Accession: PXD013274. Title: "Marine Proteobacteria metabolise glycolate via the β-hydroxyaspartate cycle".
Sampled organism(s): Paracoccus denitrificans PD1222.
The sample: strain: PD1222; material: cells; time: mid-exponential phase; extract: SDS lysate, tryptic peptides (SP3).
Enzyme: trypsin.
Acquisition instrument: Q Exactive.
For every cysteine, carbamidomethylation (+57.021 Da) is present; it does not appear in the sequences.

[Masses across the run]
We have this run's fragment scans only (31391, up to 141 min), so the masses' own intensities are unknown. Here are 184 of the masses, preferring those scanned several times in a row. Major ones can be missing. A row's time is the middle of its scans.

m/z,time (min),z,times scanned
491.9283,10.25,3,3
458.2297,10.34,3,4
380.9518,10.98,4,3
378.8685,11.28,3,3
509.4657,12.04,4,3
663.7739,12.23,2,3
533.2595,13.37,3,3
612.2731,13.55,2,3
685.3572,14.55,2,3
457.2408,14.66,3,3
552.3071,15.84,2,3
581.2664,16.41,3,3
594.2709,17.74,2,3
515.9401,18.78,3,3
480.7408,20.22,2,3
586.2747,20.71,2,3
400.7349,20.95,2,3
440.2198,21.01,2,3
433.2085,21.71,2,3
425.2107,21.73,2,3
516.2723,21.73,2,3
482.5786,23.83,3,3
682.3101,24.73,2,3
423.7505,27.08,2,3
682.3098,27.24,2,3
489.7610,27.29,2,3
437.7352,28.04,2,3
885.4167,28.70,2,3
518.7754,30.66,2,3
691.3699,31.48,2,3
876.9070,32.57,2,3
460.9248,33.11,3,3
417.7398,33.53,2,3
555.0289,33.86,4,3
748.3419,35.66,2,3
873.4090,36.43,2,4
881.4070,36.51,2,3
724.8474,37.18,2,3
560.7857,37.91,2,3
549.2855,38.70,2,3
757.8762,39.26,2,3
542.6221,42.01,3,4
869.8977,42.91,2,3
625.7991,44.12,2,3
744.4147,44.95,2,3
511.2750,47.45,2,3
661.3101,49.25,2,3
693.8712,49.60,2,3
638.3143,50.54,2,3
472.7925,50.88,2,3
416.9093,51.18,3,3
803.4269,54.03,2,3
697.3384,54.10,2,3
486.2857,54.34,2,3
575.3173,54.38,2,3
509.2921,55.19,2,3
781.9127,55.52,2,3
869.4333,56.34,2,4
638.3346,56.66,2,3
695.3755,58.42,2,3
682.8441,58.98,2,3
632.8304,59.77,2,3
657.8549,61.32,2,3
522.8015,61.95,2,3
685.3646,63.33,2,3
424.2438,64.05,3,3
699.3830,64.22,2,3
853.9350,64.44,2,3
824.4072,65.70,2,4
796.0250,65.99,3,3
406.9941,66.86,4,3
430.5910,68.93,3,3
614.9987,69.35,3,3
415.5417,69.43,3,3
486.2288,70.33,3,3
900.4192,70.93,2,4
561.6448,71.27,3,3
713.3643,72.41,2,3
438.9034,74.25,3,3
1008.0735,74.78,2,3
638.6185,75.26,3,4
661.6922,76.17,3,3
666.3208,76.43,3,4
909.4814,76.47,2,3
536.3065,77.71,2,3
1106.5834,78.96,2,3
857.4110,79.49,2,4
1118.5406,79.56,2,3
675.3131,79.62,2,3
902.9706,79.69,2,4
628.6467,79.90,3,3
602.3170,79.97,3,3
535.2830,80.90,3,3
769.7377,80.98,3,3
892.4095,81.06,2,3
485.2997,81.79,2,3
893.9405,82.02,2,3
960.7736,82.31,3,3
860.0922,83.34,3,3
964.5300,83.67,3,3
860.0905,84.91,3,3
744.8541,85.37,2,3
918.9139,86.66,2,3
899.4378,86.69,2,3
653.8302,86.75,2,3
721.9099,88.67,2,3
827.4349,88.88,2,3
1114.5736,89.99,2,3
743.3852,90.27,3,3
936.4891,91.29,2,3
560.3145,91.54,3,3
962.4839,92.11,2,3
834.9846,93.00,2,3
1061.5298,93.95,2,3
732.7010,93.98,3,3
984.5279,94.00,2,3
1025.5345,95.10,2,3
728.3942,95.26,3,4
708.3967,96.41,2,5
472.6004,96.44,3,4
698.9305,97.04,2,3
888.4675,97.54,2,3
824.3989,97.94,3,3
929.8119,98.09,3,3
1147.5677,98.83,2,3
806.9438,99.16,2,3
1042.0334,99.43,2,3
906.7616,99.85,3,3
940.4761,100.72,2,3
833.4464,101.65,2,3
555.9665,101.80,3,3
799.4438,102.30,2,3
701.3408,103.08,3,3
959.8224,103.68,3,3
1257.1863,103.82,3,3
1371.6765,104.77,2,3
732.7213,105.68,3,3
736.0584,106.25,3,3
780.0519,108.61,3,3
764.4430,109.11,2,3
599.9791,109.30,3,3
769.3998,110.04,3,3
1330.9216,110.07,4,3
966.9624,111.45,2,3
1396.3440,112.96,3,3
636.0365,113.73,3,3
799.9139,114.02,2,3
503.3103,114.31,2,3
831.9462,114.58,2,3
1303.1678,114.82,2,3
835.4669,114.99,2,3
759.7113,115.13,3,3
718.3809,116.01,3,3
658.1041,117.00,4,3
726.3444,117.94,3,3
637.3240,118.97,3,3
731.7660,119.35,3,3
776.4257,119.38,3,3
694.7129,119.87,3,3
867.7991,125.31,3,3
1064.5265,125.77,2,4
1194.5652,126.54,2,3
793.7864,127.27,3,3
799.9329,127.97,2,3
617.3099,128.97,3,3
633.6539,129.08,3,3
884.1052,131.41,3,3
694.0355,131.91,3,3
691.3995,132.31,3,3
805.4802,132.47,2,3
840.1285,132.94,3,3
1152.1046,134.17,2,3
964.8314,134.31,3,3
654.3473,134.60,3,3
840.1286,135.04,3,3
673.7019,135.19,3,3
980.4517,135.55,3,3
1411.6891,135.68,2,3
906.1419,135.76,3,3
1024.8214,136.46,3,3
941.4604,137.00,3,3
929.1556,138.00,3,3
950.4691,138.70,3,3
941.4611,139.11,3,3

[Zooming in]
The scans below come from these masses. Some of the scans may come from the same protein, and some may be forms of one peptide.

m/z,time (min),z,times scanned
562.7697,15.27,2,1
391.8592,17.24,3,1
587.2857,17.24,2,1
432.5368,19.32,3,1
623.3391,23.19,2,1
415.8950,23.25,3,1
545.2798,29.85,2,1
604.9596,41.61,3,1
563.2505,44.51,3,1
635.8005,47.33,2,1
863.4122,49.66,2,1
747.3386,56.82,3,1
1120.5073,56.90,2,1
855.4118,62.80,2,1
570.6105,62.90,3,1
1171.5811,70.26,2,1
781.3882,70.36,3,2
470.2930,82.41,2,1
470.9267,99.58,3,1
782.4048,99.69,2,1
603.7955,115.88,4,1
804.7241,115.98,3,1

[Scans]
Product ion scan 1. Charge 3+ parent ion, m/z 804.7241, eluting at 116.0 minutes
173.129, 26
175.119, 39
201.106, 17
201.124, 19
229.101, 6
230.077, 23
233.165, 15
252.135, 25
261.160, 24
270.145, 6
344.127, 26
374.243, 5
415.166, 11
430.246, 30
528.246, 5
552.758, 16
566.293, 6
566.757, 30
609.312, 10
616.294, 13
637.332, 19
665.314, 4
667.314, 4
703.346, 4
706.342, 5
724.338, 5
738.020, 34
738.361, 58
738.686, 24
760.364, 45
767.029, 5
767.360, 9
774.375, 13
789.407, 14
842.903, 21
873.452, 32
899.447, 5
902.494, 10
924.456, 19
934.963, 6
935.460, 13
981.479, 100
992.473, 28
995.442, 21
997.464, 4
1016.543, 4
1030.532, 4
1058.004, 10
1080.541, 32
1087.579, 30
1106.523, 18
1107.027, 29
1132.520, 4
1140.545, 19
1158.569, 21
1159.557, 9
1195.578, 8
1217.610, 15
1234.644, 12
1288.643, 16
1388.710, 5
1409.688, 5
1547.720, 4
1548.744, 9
Hits:
- LSPMDALHCVAHVGWTALYDR (high)
Fragment annotation:
ion	m/z
a(2)	173.13
y(1)	175.12
b(2)	201.12
int. PMD	344.13
int. PMDA	415.17
int. PMDAL	528.25
y(4)	566.29
y(10)²⁺	609.31
y(5)	637.33
y(19)³⁺	738.02
y(19)³⁺ 13C	738.36
y(20)³⁺	767.03
y(20)³⁺ 13C	767.36
y(13)²⁺	774.38
y(14)²⁺	842.90
y(15)²⁺	899.45
y(7)	924.46
y(16)²⁺	934.96
y(8)	981.48
y(17)²⁺	992.47
y(18)²⁺	1058.00
y(9)	1080.54
y(19)²⁺	1106.52
y(19)²⁺ 13C	1107.03
y(10)	1217.61
y(11)	1288.64
Another precursor seems to contribute: DNVPFHTLSFPATIIGSGEPWK (3+), giving b(2) 230.08, y(3) 430.25, y(6) 703.35, y(7) 760.36, y(8) 873.45, y(10) 1087.58

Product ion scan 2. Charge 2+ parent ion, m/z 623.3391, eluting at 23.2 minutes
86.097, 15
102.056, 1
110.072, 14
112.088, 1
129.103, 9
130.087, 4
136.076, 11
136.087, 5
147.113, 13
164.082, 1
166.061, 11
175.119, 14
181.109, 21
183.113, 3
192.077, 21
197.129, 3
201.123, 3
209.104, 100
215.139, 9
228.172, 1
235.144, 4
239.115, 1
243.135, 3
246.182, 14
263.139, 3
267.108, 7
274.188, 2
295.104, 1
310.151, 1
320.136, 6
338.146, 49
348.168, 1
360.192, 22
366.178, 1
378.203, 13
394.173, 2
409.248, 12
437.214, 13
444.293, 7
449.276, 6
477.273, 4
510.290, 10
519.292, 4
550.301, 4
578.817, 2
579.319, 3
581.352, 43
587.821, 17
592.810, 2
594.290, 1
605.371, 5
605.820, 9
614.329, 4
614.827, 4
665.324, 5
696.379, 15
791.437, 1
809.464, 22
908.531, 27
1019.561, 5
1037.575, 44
Hits:
- AHEVLDHGLVR (high)
Fragment annotation:
ion	m/z
imm. L/I	86.10
imm. E	102.06
imm. H	110.07
imm. R-NH3	112.09
y(1)	175.12
a(2)	181.11
b(2)	209.10
int. HE-CO	239.12
int. HE	267.11
y(2)	274.19
a(3)	310.15
b(3)-H2O	320.14
b(3)	338.15
int. HEV-H2O	348.17
int. HEV	366.18
b(4)	437.21
y(4)	444.29
y(9)-H2O²⁺	510.29
y(9)²⁺	519.29
b(5)	550.30
y(10)-H2O²⁺	578.82
y(10)-H2O²⁺ 13C	579.32
y(5)	581.35
y(10)²⁺	587.82
p-H2O²⁺	614.33
p-NH3²⁺	614.83
b(6)	665.32
y(6)	696.38
y(7)	809.46
y(8)	908.53
y(9)-H2O	1019.56
y(9)	1037.58

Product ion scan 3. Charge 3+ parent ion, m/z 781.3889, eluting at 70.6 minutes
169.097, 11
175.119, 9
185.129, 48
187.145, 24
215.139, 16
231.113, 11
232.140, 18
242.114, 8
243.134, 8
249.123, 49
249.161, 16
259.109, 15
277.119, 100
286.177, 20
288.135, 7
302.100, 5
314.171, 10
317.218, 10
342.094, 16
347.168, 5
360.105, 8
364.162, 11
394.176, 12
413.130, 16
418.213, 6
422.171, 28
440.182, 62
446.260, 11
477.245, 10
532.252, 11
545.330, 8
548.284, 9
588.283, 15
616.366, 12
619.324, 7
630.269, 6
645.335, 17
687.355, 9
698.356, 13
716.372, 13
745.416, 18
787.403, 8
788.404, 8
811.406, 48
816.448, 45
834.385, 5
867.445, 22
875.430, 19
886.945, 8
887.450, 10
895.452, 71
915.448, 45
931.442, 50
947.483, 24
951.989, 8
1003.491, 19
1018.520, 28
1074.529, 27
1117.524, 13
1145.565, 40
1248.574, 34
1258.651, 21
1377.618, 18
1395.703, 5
Hits:
- EFYIPAPEHLAAQSTVNNQGR (high)
Fragment annotation:
ion	m/z
int. PA	169.10
y(1)	175.12
y(2)	232.14
a(2)	249.12
b(2)-H2O	259.11
b(2)	277.12
int. PEH	364.16
b(3)-H2O	422.17
b(3)	440.18
int. PEHL	477.25
int. PAPEH	532.25
int. PEHLA	548.28
y(5)	588.28
int. PEHLAA	619.32
int. PAPEHL	645.34
y(6)	687.36
y(13)²⁺	698.36
y(7)	788.40
y(15)²⁺	811.41
y(8)	875.43
y(17)-NH3²⁺	886.95
y(17)-NH3²⁺ 13C	887.45
y(17)²⁺	895.45
y(18)²⁺	951.99
y(9)	1003.49
y(10)	1074.53
y(11)	1145.57
y(12)	1258.65
y(13)	1395.70
Another precursor seems to contribute: ALENDAMAEAVEGIK (2+), giving b(2) 185.13, b(3) 314.17, y(3) 317.22, y(4) 446.26, y(5) 545.33, y(6) 616.37, y(8) 816.45, y(9) 947.48, y(10) 1018.52

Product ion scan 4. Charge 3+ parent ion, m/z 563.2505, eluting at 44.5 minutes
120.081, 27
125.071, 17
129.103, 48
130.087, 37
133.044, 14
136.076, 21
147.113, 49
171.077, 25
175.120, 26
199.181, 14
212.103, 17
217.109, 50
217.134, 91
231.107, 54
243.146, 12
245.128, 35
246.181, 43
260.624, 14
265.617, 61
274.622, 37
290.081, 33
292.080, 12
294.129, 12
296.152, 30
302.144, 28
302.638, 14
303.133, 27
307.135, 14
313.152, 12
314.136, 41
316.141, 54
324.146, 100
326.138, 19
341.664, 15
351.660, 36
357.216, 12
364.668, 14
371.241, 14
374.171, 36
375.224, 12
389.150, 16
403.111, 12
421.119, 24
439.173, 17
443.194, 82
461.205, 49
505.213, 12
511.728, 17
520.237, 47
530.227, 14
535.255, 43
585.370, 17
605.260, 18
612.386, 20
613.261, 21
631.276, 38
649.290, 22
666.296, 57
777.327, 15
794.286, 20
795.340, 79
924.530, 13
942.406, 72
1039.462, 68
Hits:
- HWHSTPFEMCEVK (high)
Fragment annotation:
ion	m/z
imm. F	120.08
y(1)-H2O	129.10
y(1)-NH3	130.09
imm. C(cam)	133.04
y(1)	147.11
int. PF-CO	217.13
b(3)²⁺	231.11
int. PF	245.13
y(2)	246.18
b(4)-H2O²⁺	265.62
b(4)²⁺	274.62
int. CE	290.08
int. MC	292.08
a(2)	296.15
b(5)-H2O²⁺	316.14
b(2)	324.15
y(3)-H2O	357.22
b(6)-H2O²⁺	364.67
int. PFE	374.17
y(3)	375.22
int. CEV	389.15
int. EMC-H2O	403.11
int. EMC	421.12
b(3)-H2O	443.19
b(3)	461.21
int. PFEM	505.21
b(8)²⁺	511.73
y(8)²⁺	520.24
b(4)-H2O	530.23
y(4)	535.26
b(5)-H2O	631.28
b(5)	649.29
y(5)	666.30
y(6)-H2O	777.33
int. PFEMCE	794.29
y(6)	795.34
y(7)	942.41
y(8)	1039.46

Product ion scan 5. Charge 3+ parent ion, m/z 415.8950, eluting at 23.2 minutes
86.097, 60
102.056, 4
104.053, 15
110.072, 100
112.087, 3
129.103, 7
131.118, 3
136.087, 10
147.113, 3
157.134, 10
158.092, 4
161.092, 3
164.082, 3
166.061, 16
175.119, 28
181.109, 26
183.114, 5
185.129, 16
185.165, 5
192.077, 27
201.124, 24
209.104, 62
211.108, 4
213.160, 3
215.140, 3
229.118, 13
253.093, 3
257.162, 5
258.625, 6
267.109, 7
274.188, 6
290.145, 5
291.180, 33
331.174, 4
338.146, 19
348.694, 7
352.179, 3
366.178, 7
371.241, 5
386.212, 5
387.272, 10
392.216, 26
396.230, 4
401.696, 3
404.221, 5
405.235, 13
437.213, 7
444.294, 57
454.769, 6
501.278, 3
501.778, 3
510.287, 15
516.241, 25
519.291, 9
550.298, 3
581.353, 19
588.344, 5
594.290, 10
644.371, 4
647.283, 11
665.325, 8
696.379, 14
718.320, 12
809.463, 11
Same neutral mass as scan 2, in a different charge state and at about the same time. The peaks in common include that scan's b(6), y(1), y(2), y(4), y(5), y(6), y(7) and y(9)²⁺.
Hits:
- AHEVLDHGLVR (high)
Fragment annotation:
ion	m/z
imm. L/I	86.10
imm. E	102.06
imm. H	110.07
imm. R-NH3	112.09
y(1)-NH3	158.09
y(1)	175.12
a(2)	181.11
int. VL-CO	185.17
int. EV-CO	201.12
b(2)	209.10
int. EV-H2O	211.11
int. VL	213.16
int. EV	229.12
int. DH	253.09
y(2)-NH3	257.16
int. HE	267.11
y(2)	274.19
y(5)²⁺	291.18
b(3)	338.15
y(6)²⁺	348.69
int. HEV	366.18
y(3)	387.27
y(10)³⁺	392.22
y(7)-H2O²⁺	396.23
b(7)²⁺	401.70
y(7)²⁺	405.24
b(4)	437.21
y(4)	444.29
y(8)²⁺	454.77
y(9)-H2O²⁺	510.29
y(9)²⁺	519.29
b(5)	550.30
y(5)	581.35
b(6)	665.33
y(6)	696.38
y(7)	809.46

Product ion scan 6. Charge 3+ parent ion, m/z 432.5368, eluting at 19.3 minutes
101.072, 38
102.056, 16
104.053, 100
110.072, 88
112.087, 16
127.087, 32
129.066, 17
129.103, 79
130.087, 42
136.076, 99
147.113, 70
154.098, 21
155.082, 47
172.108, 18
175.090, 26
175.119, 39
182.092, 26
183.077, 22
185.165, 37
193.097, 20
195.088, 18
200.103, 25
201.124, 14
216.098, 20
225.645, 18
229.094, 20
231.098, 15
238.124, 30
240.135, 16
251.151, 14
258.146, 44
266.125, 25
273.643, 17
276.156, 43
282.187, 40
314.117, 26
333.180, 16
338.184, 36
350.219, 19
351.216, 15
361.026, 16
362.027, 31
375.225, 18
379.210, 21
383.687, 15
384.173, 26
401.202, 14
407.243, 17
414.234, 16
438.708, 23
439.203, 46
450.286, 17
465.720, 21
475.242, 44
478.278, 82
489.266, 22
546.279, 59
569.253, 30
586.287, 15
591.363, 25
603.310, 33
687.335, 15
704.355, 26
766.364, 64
Hits:
- QAMAQGYAHYR (high)
Fragment annotation:
ion	m/z
a(1)	101.07
imm. M	104.05
imm. H	110.07
imm. R-NH3	112.09
imm. Y	136.08
a(2)	172.11
y(1)	175.12
b(2)-H2O	182.09
b(2)-NH3	183.08
b(2)	200.10
y(3)²⁺	238.12
y(4)²⁺	273.64
b(3)-NH3	314.12
y(2)	338.18
y(6)²⁺	383.69
b(4)-H2O	384.17
y(7)-NH3²⁺	439.20
y(3)	475.24
y(4)	546.28
b(6)-H2O	569.25
y(6)	766.36

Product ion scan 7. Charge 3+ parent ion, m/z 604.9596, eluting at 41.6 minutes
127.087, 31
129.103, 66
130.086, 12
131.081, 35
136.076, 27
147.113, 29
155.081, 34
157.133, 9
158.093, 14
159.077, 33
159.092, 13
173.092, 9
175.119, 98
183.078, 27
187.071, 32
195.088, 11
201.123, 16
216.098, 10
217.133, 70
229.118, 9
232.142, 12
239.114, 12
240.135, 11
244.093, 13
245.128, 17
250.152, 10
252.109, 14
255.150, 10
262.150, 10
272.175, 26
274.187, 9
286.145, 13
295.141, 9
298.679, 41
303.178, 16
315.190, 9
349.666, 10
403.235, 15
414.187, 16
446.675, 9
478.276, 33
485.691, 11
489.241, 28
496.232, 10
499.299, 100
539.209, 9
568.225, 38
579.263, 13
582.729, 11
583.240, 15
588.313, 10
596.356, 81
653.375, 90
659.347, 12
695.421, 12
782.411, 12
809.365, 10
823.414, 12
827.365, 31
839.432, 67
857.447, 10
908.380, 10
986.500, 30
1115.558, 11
Hits:
- PFGGHTTEFGEGPPVQR (fairly high)
Fragment annotation:
ion	m/z
int. GP-CO	127.09
int. GP	155.08
y(1)-NH3	158.09
int. GE-CO	159.08
y(1)	175.12
int. GE	187.07
int. GH	195.09
a(2)	217.13
int. HT	239.11
int. GEG	244.09
b(2)	245.13
y(4)²⁺	250.15
int. GGH	252.11
y(5)²⁺	298.68
y(2)	303.18
b(7)²⁺	349.67
b(8)²⁺	414.19
b(5)	496.23
y(4)	499.30
b(6)-H2O	579.26
y(5)	596.36
y(6)	653.38
y(7)	782.41
b(8)-H2O	809.37
b(8)	827.37
y(8)	839.43
y(9)	986.50
y(10)	1115.56

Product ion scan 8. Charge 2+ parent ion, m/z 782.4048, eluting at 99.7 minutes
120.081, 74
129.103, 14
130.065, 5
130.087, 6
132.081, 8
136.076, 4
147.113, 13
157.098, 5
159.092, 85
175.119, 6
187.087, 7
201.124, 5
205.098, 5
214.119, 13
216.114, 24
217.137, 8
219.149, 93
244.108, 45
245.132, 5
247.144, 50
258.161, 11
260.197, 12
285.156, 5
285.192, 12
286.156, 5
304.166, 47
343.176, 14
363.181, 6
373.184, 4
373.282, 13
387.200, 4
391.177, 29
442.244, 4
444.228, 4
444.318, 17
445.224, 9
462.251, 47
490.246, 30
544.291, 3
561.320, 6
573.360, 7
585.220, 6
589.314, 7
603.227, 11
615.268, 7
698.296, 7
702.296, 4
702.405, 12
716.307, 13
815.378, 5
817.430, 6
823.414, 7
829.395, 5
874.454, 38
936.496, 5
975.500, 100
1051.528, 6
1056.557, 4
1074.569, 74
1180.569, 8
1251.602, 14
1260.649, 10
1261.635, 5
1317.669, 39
Hits:
- VFGWVTGDEEALLK (high)
Fragment annotation:
ion	m/z
imm. F	120.08
y(1)-H2O	129.10
y(1)-NH3	130.09
y(1)	147.11
imm. W	159.09
int. VT	201.12
int. FG	205.10
int. GW-CO	216.11
a(2)	219.15
int. GW	244.11
b(2)	247.14
y(2)	260.20
b(3)-H2O	286.16
b(3)	304.17
int. GWV	343.18
y(3)	373.28
int. FGW	391.18
int. GWVT	444.23
y(4)	444.32
a(4)	462.25
b(4)	490.25
a(5)	561.32
y(5)	573.36
b(5)	589.31
y(6)	702.41
y(7)	817.43
y(8)	874.45
y(9)	975.50
y(10)-H2O	1056.56
y(10)	1074.57
y(11)	1260.65
y(12)	1317.67
Another precursor seems to contribute: VGGVAEDLSWEVFR (2+), giving b(2) 157.10, y(1) 175.12, b(3) 214.12, y(6) 823.41, y(7) 936.50, y(8) 1051.53, y(9) 1180.57, y(10) 1251.60

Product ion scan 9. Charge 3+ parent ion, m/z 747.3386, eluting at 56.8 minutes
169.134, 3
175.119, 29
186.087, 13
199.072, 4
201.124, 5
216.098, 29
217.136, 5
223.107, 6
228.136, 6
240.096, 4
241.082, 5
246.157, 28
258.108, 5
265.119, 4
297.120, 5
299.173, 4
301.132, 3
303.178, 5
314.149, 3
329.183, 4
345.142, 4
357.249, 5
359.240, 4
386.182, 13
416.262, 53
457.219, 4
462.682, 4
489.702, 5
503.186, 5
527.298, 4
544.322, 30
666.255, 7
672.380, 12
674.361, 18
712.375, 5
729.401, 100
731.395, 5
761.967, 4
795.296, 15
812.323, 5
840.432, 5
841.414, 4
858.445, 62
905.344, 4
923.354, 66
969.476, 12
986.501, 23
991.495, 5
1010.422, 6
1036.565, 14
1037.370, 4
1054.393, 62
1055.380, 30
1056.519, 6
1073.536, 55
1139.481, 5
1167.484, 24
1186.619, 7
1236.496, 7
Hits:
- SYDHYEQMLSQEGQQGLAR (high)
Fragment annotation:
ion	m/z
y(1)	175.12
int. GQ	186.09
int. LS	201.12
int. SQ	216.10
a(2)	223.11
int. EQ-H2O	240.10
y(2)	246.16
int. EQ	258.11
int. QGL	299.17
int. HY	301.13
int. GQQ	314.15
int. LSQ	329.18
int. SQE	345.14
y(3)	359.24
y(4)	416.26
b(4)	503.19
y(5)-NH3	527.30
y(5)	544.32
b(5)	666.26
y(6)	672.38
y(7)-NH3	712.38
y(7)	729.40
b(6)	795.30
y(8)-H2O	840.43
y(8)-NH3	841.41
y(8)	858.45
b(7)-H2O	905.34
b(7)	923.35
y(9)-NH3	969.48
y(9)	986.50
b(8)-NH3	1037.37
b(8)	1054.39
y(10)	1073.54
a(9)	1139.48
b(9)	1167.48
y(11)	1186.62
b(10)-H2O	1236.50

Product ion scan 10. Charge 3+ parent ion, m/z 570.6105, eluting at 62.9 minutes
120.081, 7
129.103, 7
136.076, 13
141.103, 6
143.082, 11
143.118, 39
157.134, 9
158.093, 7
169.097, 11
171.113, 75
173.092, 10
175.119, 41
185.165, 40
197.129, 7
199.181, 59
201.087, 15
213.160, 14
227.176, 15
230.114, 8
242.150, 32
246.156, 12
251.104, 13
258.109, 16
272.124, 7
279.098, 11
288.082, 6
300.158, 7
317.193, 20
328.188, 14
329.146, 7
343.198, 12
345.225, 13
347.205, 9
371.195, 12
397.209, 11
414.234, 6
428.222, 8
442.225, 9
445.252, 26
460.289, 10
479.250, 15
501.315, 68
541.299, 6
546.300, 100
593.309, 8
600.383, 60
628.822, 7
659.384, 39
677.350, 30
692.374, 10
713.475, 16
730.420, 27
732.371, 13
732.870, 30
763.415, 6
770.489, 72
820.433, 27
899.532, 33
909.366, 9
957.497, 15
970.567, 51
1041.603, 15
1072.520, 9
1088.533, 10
Hits:
- VIDYMGDDAAITQAAR (high)
Fragment annotation:
ion	m/z
imm. Y	136.08
y(1)-NH3	158.09
y(1)	175.12
a(2)	185.17
b(2)	213.16
y(2)	246.16
int. DAA	258.11
int. GDD	288.08
y(3)	317.19
b(3)	328.19
int. ITQ	343.20
int. AITQ	414.23
y(4)-NH3	428.22
y(4)	445.25
y(5)	546.30
y(6)	659.38
y(7)	730.42
b(8)	909.37
y(11)	1088.53
Another precursor seems to contribute: VAAEGLVGVAVR (2+), giving b(2) 171.11, b(3) 242.15, y(3) 345.23, b(4) 371.20, y(5) 501.32, b(6) 541.30, y(6) 600.38, y(8) 770.49, y(9) 899.53, y(10) 970.57, y(11) 1041.60

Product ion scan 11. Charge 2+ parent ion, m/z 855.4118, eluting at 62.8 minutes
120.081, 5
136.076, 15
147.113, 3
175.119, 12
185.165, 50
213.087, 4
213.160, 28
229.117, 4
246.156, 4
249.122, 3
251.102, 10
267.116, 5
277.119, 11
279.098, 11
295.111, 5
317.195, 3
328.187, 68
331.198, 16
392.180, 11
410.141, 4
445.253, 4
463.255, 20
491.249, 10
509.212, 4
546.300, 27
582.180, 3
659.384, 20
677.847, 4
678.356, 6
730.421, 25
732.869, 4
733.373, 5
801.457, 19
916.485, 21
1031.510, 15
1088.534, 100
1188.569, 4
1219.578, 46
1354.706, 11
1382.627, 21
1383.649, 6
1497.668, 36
Same neutral mass as scan 10, in a different charge state and at about the same time. Shared peaks include that scan's y(1), y(2), y(3), y(4), y(5), y(6), y(7) and y(11).
Hits:
- VIDYMGDDAAITQAAR (high)
Fragment annotation:
ion	m/z
imm. Y	136.08
y(1)	175.12
a(2)	185.17
b(2)	213.16
int. ID	229.12
y(2)	246.16
int. DY-CO	251.10
int. YM-CO	267.12
int. DY	279.10
int. YM	295.11
y(3)	317.20
b(3)	328.19
int. IDY	392.18
int. DYM	410.14
y(4)	445.25
a(4)	463.26
b(4)	491.25
y(5)	546.30
y(6)	659.38
y(7)	730.42
y(8)	801.46
y(9)	916.49
y(10)	1031.51
y(11)	1088.53
y(12)	1219.58
y(13)	1382.63
y(14)	1497.67

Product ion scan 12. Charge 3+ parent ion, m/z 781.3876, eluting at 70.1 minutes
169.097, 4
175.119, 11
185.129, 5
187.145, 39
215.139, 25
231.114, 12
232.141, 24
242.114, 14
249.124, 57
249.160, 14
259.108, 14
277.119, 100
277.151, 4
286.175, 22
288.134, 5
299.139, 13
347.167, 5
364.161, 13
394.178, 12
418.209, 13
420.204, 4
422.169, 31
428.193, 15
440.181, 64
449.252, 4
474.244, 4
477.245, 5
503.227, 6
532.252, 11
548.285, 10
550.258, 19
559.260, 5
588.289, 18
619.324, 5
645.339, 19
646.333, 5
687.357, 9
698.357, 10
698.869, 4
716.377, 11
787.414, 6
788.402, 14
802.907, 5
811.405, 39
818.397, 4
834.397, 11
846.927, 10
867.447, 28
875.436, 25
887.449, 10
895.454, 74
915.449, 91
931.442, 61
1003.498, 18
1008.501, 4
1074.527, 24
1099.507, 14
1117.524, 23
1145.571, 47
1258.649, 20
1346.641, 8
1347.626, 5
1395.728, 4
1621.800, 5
The same precursor as scan 3. Recurring here: scan 3's y(9), y(10), y(11), y(12), y(13), y(13)²⁺, y(15)²⁺ and y(17)²⁺.
Hits:
- EFYIPAPEHLAAQSTVNNQGR (high)
Fragment annotation:
ion	m/z
int. PA	169.10
y(1)	175.12
int. LA	185.13
y(2)	232.14
a(2)	249.12
b(2)-H2O	259.11
b(2)	277.12
int. PEH	364.16
b(3)-H2O	422.17
b(3)	440.18
y(4)	474.24
int. PEHL	477.25
int. PAPEH	532.25
int. PEHLA	548.29
y(5)	588.29
int. PEHLAA	619.32
int. PAPEHL	645.34
y(6)	687.36
y(13)²⁺	698.36
y(7)	788.40
y(15)-NH3²⁺	802.91
y(15)²⁺	811.41
b(7)	818.40
y(16)²⁺	846.93
y(8)	875.44
y(17)²⁺	895.45
y(9)	1003.50
y(10)	1074.53
y(11)	1145.57
y(12)	1258.65
y(13)	1395.73
y(15)	1621.80

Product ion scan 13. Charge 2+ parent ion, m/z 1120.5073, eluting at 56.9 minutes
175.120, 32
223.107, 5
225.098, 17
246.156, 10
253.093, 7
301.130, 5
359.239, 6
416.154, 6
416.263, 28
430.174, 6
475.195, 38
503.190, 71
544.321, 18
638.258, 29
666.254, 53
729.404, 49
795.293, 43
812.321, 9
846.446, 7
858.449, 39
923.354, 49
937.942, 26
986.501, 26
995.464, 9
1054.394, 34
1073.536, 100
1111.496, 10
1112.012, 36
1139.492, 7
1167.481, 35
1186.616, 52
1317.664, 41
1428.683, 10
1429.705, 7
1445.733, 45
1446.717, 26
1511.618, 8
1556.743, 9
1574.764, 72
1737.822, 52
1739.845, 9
The same neutral mass as scan 9, at another charge and at about the same time. Recurring here: scan 9's y(3), y(4), y(5), y(7), y(8), y(9), y(10) and y(11).
Hits:
- SYDHYEQMLSQEGQQGLAR (high)
Fragment annotation:
ion	m/z
y(1)	175.12
a(2)	223.11
int. DH-CO	225.10
y(2)	246.16
int. DH	253.09
int. HY	301.13
y(3)	359.24
int. YDH	416.15
y(4)	416.26
int. HYE	430.17
a(4)	475.20
b(4)	503.19
y(5)	544.32
a(5)	638.26
b(5)	666.25
y(7)	729.40
b(6)	795.29
y(8)	858.45
b(7)	923.35
y(16)²⁺	937.94
y(9)	986.50
y(17)²⁺	995.46
b(8)	1054.39
y(10)	1073.54
p-H2O²⁺	1111.50
p-NH3²⁺	1112.01
a(9)	1139.49
b(9)	1167.48
y(11)	1186.62
y(12)	1317.66
y(13)-NH3	1428.68
y(13)	1445.73
b(12)	1511.62
y(14)-H2O	1556.74
y(14)	1574.76
y(15)	1737.82

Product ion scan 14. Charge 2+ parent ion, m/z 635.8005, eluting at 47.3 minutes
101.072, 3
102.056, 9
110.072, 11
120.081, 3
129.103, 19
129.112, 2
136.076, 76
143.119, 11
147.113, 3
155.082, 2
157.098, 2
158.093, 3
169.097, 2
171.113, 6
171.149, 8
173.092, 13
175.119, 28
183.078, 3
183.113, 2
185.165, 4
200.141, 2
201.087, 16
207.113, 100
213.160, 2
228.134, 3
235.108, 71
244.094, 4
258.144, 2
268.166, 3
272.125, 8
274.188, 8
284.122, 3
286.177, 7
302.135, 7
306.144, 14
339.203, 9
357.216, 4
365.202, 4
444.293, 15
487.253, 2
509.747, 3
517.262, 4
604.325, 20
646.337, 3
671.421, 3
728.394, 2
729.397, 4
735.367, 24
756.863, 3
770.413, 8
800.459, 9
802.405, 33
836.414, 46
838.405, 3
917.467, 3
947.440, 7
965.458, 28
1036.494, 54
Hits:
- AYAETMCGIVR (high)
Fragment annotation:
ion	m/z
imm. E	102.06
imm. Y	136.08
int. GI-CO	143.12
y(1)-NH3	158.09
int. GI	171.11
int. AE-CO	173.09
y(1)	175.12
int. AE-H2O	183.08
int. IV-CO	185.17
int. AE	201.09
a(2)	207.11
int. IV	213.16
b(2)	235.11
y(2)	274.19
int. AET-H2O	284.12
int. AET	302.14
b(3)	306.14
y(4)	444.29
y(9)-H2O²⁺	509.75
y(5)	604.33
y(6)	735.37
y(7)	836.41
y(8)-H2O	947.44
y(8)	965.46
y(9)	1036.49

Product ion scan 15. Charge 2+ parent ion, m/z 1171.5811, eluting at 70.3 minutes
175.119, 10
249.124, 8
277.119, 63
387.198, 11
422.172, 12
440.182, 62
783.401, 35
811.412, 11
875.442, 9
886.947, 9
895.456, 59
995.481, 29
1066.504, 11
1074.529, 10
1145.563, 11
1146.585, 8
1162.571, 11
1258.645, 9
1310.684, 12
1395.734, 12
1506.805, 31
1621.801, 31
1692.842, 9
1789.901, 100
The same neutral mass as scan 3, at another charge and at about the same time. The peaks in common include scan 3's b(3), y(1), y(8), y(10), y(11), y(12), y(15)²⁺ and y(17)²⁺.
Hits:
- EFYIPAPEHLAAQSTVNNQGR (high)
Fragment annotation:
ion	m/z
y(1)	175.12
a(2)	249.12
b(2)	277.12
b(3)-H2O	422.17
b(3)	440.18
y(15)²⁺	811.41
y(8)	875.44
y(17)-NH3²⁺	886.95
y(17)²⁺	895.46
b(9)-H2O	1066.50
y(10)	1074.53
y(11)	1145.56
p-H2O²⁺	1162.57
y(12)	1258.65
y(15)	1621.80
y(16)	1692.84
y(17)	1789.90

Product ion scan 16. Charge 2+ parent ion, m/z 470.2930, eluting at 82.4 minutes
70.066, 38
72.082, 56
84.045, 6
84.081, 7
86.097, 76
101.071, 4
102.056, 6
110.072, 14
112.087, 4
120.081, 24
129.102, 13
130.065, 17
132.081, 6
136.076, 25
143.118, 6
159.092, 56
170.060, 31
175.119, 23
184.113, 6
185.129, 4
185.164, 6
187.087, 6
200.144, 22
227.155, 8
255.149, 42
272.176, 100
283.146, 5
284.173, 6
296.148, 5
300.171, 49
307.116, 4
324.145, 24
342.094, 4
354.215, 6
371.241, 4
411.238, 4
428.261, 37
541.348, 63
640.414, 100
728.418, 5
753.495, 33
Hits:
- WLVLGPVR (high)
Fragment annotation:
ion	m/z
imm. P	70.07
imm. V	72.08
imm. L/I	86.10
imm. R-NH3	112.09
imm. W	159.09
y(1)	175.12
a(2)	272.18
b(2)	300.17
y(3)-NH3	354.22
y(3)	371.24
y(4)-NH3	411.24
y(4)	428.26
y(5)	541.35
y(6)	640.41
y(7)	753.50

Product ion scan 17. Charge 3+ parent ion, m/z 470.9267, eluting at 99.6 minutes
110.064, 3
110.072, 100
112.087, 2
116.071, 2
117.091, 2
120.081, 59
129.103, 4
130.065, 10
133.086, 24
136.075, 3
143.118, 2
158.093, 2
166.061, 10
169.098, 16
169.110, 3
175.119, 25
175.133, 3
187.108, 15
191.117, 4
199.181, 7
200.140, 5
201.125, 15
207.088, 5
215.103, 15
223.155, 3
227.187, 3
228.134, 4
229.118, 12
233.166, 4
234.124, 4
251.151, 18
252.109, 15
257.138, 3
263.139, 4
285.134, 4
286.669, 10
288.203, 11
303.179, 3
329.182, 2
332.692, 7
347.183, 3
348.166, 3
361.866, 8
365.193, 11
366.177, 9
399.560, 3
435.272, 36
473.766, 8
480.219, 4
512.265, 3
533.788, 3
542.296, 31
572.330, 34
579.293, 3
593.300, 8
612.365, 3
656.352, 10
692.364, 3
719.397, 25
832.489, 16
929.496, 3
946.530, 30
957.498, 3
Hits:
- VDLHNLFHFLR (high)
Fragment annotation:
ion	m/z
imm. H	110.07
imm. R-NH3	112.09
imm. F	120.08
y(1)-NH3	158.09
y(1)	175.12
a(2)	187.11
int. NL-CO	200.14
int. DL-CO	201.13
b(2)	215.10
int. LH-CO	223.16
int. NL	228.13
int. DL	229.12
int. LH	251.15
int. HN	252.11
int. FH-CO	257.14
int. FH	285.13
y(4)²⁺	286.67
y(2)	288.20
y(8)³⁺	361.87
int. LHN	365.19
int. DLH	366.18
y(9)³⁺	399.56
y(3)	435.27
y(7)²⁺	473.77
int. DLHN	480.22
int. HNLF	512.27
y(8)-NH3²⁺	533.79
y(8)²⁺	542.30
y(4)	572.33
b(5)	579.29
y(10)²⁺	656.35
b(6)	692.36
y(5)	719.40
y(6)	832.49
y(7)-NH3	929.50
y(7)	946.53

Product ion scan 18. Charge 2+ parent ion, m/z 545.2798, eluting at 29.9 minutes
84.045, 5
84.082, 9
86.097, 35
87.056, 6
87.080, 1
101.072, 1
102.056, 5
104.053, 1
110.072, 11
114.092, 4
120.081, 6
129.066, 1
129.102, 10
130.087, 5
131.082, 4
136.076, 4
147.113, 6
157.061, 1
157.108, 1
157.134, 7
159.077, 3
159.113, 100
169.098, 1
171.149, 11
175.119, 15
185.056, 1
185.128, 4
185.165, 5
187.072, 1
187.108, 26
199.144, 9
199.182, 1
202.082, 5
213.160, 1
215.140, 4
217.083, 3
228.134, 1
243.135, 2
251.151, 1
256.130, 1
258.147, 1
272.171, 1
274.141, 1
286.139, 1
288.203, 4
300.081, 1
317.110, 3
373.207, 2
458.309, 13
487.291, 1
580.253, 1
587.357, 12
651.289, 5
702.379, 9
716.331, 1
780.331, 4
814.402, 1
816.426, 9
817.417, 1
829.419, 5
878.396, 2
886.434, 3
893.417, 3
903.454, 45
Hits:
- SVSNDEGLIR (high)
Fragment annotation:
ion	m/z
imm. E-H2O	84.05
imm. L/I	86.10
imm. N	87.06
imm. E	102.06
y(1)-H2O	157.11
int. EG-CO	159.08
a(2)	159.11
b(2)-H2O	169.10
y(1)	175.12
int. EG	187.07
b(2)	187.11
int. SN	202.08
b(3)-H2O	256.13
b(3)	274.14
y(2)	288.20
int. SND	317.11
y(4)	458.31
y(5)	587.36
y(6)	702.38
y(7)	816.43
y(8)-NH3	886.43
y(8)	903.45

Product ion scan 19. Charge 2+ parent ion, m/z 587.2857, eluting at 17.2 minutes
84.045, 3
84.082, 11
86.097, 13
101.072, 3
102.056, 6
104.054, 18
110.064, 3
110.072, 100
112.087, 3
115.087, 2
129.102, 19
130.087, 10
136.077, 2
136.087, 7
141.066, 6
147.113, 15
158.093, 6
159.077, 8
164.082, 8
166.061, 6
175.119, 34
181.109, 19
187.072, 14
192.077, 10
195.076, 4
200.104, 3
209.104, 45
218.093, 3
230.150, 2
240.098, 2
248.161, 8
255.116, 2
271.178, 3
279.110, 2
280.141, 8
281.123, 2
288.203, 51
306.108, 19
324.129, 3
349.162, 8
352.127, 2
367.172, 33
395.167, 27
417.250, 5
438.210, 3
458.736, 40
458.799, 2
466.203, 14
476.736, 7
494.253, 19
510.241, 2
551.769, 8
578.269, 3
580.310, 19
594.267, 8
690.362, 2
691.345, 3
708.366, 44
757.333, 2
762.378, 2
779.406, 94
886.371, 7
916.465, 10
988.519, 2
Hits:
- ADAHAQYEIR (high)
Fragment annotation:
ion	m/z
imm. E-H2O	84.05
imm. L/I	86.10
imm. Q	101.07
imm. E	102.06
imm. H	110.07
imm. R-NH3	112.09
imm. Y	136.08
y(1)-NH3	158.09
a(2)	159.08
y(1)	175.12
int. AH-CO	181.11
b(2)	187.07
int. AQ	200.10
int. AH	209.10
b(3)-H2O	240.10
y(2)-NH3	271.18
int. AHA	280.14
y(2)	288.20
int. DAH	324.13
a(4)	367.17
b(4)	395.17
y(3)	417.25
a(5)	438.21
y(7)²⁺	458.74
b(5)	466.20
y(8)²⁺	494.25
y(9)²⁺	551.77
y(4)	580.31
b(6)	594.27
y(5)-H2O	690.36
y(5)-NH3	691.35
y(5)	708.37
b(7)	757.33
y(6)-NH3	762.38
y(6)	779.41
b(8)	886.37
y(7)	916.47

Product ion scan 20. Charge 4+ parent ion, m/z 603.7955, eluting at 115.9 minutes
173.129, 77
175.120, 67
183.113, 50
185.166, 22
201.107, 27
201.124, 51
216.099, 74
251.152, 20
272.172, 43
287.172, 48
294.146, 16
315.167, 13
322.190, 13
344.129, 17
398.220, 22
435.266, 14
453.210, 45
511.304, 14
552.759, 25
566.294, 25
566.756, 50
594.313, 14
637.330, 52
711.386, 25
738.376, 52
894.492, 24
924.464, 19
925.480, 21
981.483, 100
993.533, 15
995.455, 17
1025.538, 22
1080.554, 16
Same neutral mass as scan 1, at another charge and at about the same time. Recurring here: that scan's b(2), y(1), y(4), y(5), y(7), y(8) and y(9).
Hits:
- LSPMDALHCVAHVGWTALYDR (fairly high)
Fragment annotation:
ion	m/z
a(2)	173.13
y(1)	175.12
b(2)-H2O	183.11
b(2)	201.12
int. LH	251.15
int. ALH	322.19
int. PMD	344.13
y(3)	453.21
y(4)	566.29
y(5)	637.33
y(6)	738.38
y(7)	924.46
y(8)	981.48
y(9)	1080.55

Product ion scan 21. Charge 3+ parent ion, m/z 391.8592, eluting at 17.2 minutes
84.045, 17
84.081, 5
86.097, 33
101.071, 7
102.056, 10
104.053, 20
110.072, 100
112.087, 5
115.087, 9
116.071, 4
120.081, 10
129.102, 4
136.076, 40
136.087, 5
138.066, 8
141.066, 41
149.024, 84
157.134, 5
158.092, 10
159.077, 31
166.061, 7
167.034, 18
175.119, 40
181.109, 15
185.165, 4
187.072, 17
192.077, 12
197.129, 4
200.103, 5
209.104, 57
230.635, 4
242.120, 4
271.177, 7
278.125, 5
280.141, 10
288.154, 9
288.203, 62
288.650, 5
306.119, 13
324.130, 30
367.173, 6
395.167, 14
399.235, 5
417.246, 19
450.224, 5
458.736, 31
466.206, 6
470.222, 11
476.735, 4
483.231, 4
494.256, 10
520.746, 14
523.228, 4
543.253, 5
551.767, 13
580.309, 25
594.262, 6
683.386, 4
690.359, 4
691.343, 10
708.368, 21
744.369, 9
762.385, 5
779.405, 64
Same neutral mass as scan 19, in a different charge state and at about the same time. The peaks in common include scan 19's y(2), y(3), y(4), y(5), y(6), y(7)²⁺, y(8)²⁺ and y(9)²⁺.
Hits:
- ADAHAQYEIR (high)
Fragment annotation:
ion	m/z
imm. E-H2O	84.05
imm. L/I	86.10
imm. Q	101.07
imm. E	102.06
imm. H	110.07
imm. R-NH3	112.09
imm. Y	136.08
y(1)-NH3	158.09
a(2)	159.08
y(1)	175.12
int. AH-CO	181.11
b(2)	187.07
int. AQ	200.10
int. AH	209.10
y(2)-NH3	271.18
int. AHA	280.14
y(2)	288.20
int. DAH	324.13
a(4)	367.17
b(4)	395.17
y(3)-H2O	399.24
y(3)	417.25
y(7)-NH3²⁺	450.22
y(7)²⁺	458.74
b(5)	466.21
y(8)²⁺	494.26
y(9)-NH3²⁺	543.25
y(9)²⁺	551.77
y(4)	580.31
b(6)	594.26
y(5)-H2O	690.36
y(5)-NH3	691.34
y(5)	708.37
y(6)-NH3	762.39
y(6)	779.41

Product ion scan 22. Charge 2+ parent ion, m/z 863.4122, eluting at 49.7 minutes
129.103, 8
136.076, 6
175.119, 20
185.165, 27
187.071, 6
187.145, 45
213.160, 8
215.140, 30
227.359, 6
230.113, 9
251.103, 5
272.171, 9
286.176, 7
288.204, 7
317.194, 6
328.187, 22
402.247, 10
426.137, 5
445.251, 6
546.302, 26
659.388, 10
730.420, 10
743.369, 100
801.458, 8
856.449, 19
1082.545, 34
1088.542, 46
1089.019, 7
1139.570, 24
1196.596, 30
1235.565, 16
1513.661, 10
Compared with scan 10, the neutral mass is about 16.00 Da heavier. The peaks in common include that scan's b(3), y(1), y(3), y(4), y(5), y(6), y(7) and y(11).
Hits:
- VIDYM(ox)GDDAAITQAAR (high)
Fragment annotation:
ion	m/z
imm. Y	136.08
y(1)	175.12
a(2)	185.17
b(2)	213.16
int. AIT	286.18
y(3)	317.19
b(3)	328.19
y(4)	445.25
y(5)	546.30
y(6)	659.39
y(7)	730.42
y(8)	801.46
y(11)	1088.54
y(12)	1235.57
y(14)	1513.66

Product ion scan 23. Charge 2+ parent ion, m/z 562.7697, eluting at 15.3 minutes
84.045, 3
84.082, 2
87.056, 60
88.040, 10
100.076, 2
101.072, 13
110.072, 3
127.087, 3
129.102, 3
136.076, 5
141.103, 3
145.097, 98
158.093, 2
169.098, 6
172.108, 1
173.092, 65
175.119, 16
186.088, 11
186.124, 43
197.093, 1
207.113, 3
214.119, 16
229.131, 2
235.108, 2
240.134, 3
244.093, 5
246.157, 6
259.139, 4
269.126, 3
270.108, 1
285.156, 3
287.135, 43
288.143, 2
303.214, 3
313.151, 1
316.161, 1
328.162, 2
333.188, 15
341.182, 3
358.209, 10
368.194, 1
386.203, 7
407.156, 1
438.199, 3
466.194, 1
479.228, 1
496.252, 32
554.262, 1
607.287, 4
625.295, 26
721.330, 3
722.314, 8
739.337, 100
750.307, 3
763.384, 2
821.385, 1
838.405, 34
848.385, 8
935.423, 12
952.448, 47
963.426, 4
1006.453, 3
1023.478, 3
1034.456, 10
Hits:
- TANVNEYSAR (high)
Fragment annotation:
ion	m/z
imm. E-H2O	84.05
imm. N	87.06
imm. Y	136.08
a(2)	145.10
y(1)-NH3	158.09
b(2)	173.09
y(1)	175.12
int. AN	186.09
int. NV-CO	186.12
int. NV	214.12
y(2)-NH3	229.13
int. NE	244.09
y(2)	246.16
a(3)	259.14
b(3)-H2O	269.13
b(3)-NH3	270.11
int. ANV	285.16
b(3)	287.14
y(5)²⁺	313.15
y(3)-NH3	316.16
int. NVN	328.16
y(3)	333.19
a(4)	358.21
b(4)-H2O	368.19
b(4)	386.20
int. NEY	407.16
y(4)-NH3	479.23
y(4)	496.25
p-NH3²⁺	554.26
y(5)-H2O	607.29
y(5)	625.30
y(6)-H2O	721.33
y(6)-NH3	722.31
y(6)	739.34
y(7)-NH3	821.39
y(7)	838.41
y(8)-NH3	935.42
y(8)	952.45
y(9)-NH3	1006.45
y(9)	1023.48

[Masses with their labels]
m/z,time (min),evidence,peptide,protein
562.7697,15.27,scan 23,TANVNEYSAR,thyX
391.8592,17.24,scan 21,ADAHAQYEIR,thyX
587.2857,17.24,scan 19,ADAHAQYEIR,thyX
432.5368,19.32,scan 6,QAMAQGYAHYR,Nuclear transport factor 2 family protein (A1B4G0)
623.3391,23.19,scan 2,AHEVLDHGLVR,thyX
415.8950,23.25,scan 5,AHEVLDHGLVR,thyX
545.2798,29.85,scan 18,SVSNDEGLIR,thyX
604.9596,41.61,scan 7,PFGGHTTEFGEGPPVQR,sdhA
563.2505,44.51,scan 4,HWHSTPFEMCEVK,thyX
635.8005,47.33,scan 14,AYAETMCGIVR,thyX
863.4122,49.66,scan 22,VIDYM(ox)GDDAAITQAAR,thyX
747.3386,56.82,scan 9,SYDHYEQMLSQEGQQGLAR,thyX
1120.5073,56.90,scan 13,SYDHYEQMLSQEGQQGLAR,thyX
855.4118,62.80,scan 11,VIDYMGDDAAITQAAR,thyX
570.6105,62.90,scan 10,VIDYMGDDAAITQAAR,thyX
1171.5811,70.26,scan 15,EFYIPAPEHLAAQSTVNNQGR,thyX
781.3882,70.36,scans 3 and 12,EFYIPAPEHLAAQSTVNNQGR,thyX
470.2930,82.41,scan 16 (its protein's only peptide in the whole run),WLVLGPVR,mrdB (rests on one peptide)
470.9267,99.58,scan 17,VDLHNLFHFLR,thyX
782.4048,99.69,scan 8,VFGWVTGDEEALLK,Nuclear transport factor 2 family protein (A1B4G0)
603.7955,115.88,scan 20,LSPMDALHCVAHVGWTALYDR,Nuclear transport factor 2 family protein (A1B4G0)
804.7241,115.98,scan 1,LSPMDALHCVAHVGWTALYDR,Nuclear transport factor 2 family protein (A1B4G0)

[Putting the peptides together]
- Scans 1, 6, 8 and 20: 3 peptides of Nuclear transport factor 2 family protein (Pden_2313, A1B4G0). These scans cover residues 56-66, 80-100 and 125-138 of its 143 residues.
- Scans 2, 3, 4, 5, 9, 10, 11, 12, 13, 14, 15, 17, 18, 19, 21, 22 and 23: 10 peptides of Flavin-dependent thymidylate synthase (thyX, A1B0K1). These scans cover residues 45-71, 80-89, 94-106, 124-133, 140-160, 183-201, 220-230 and 233-253 of its 310 residues.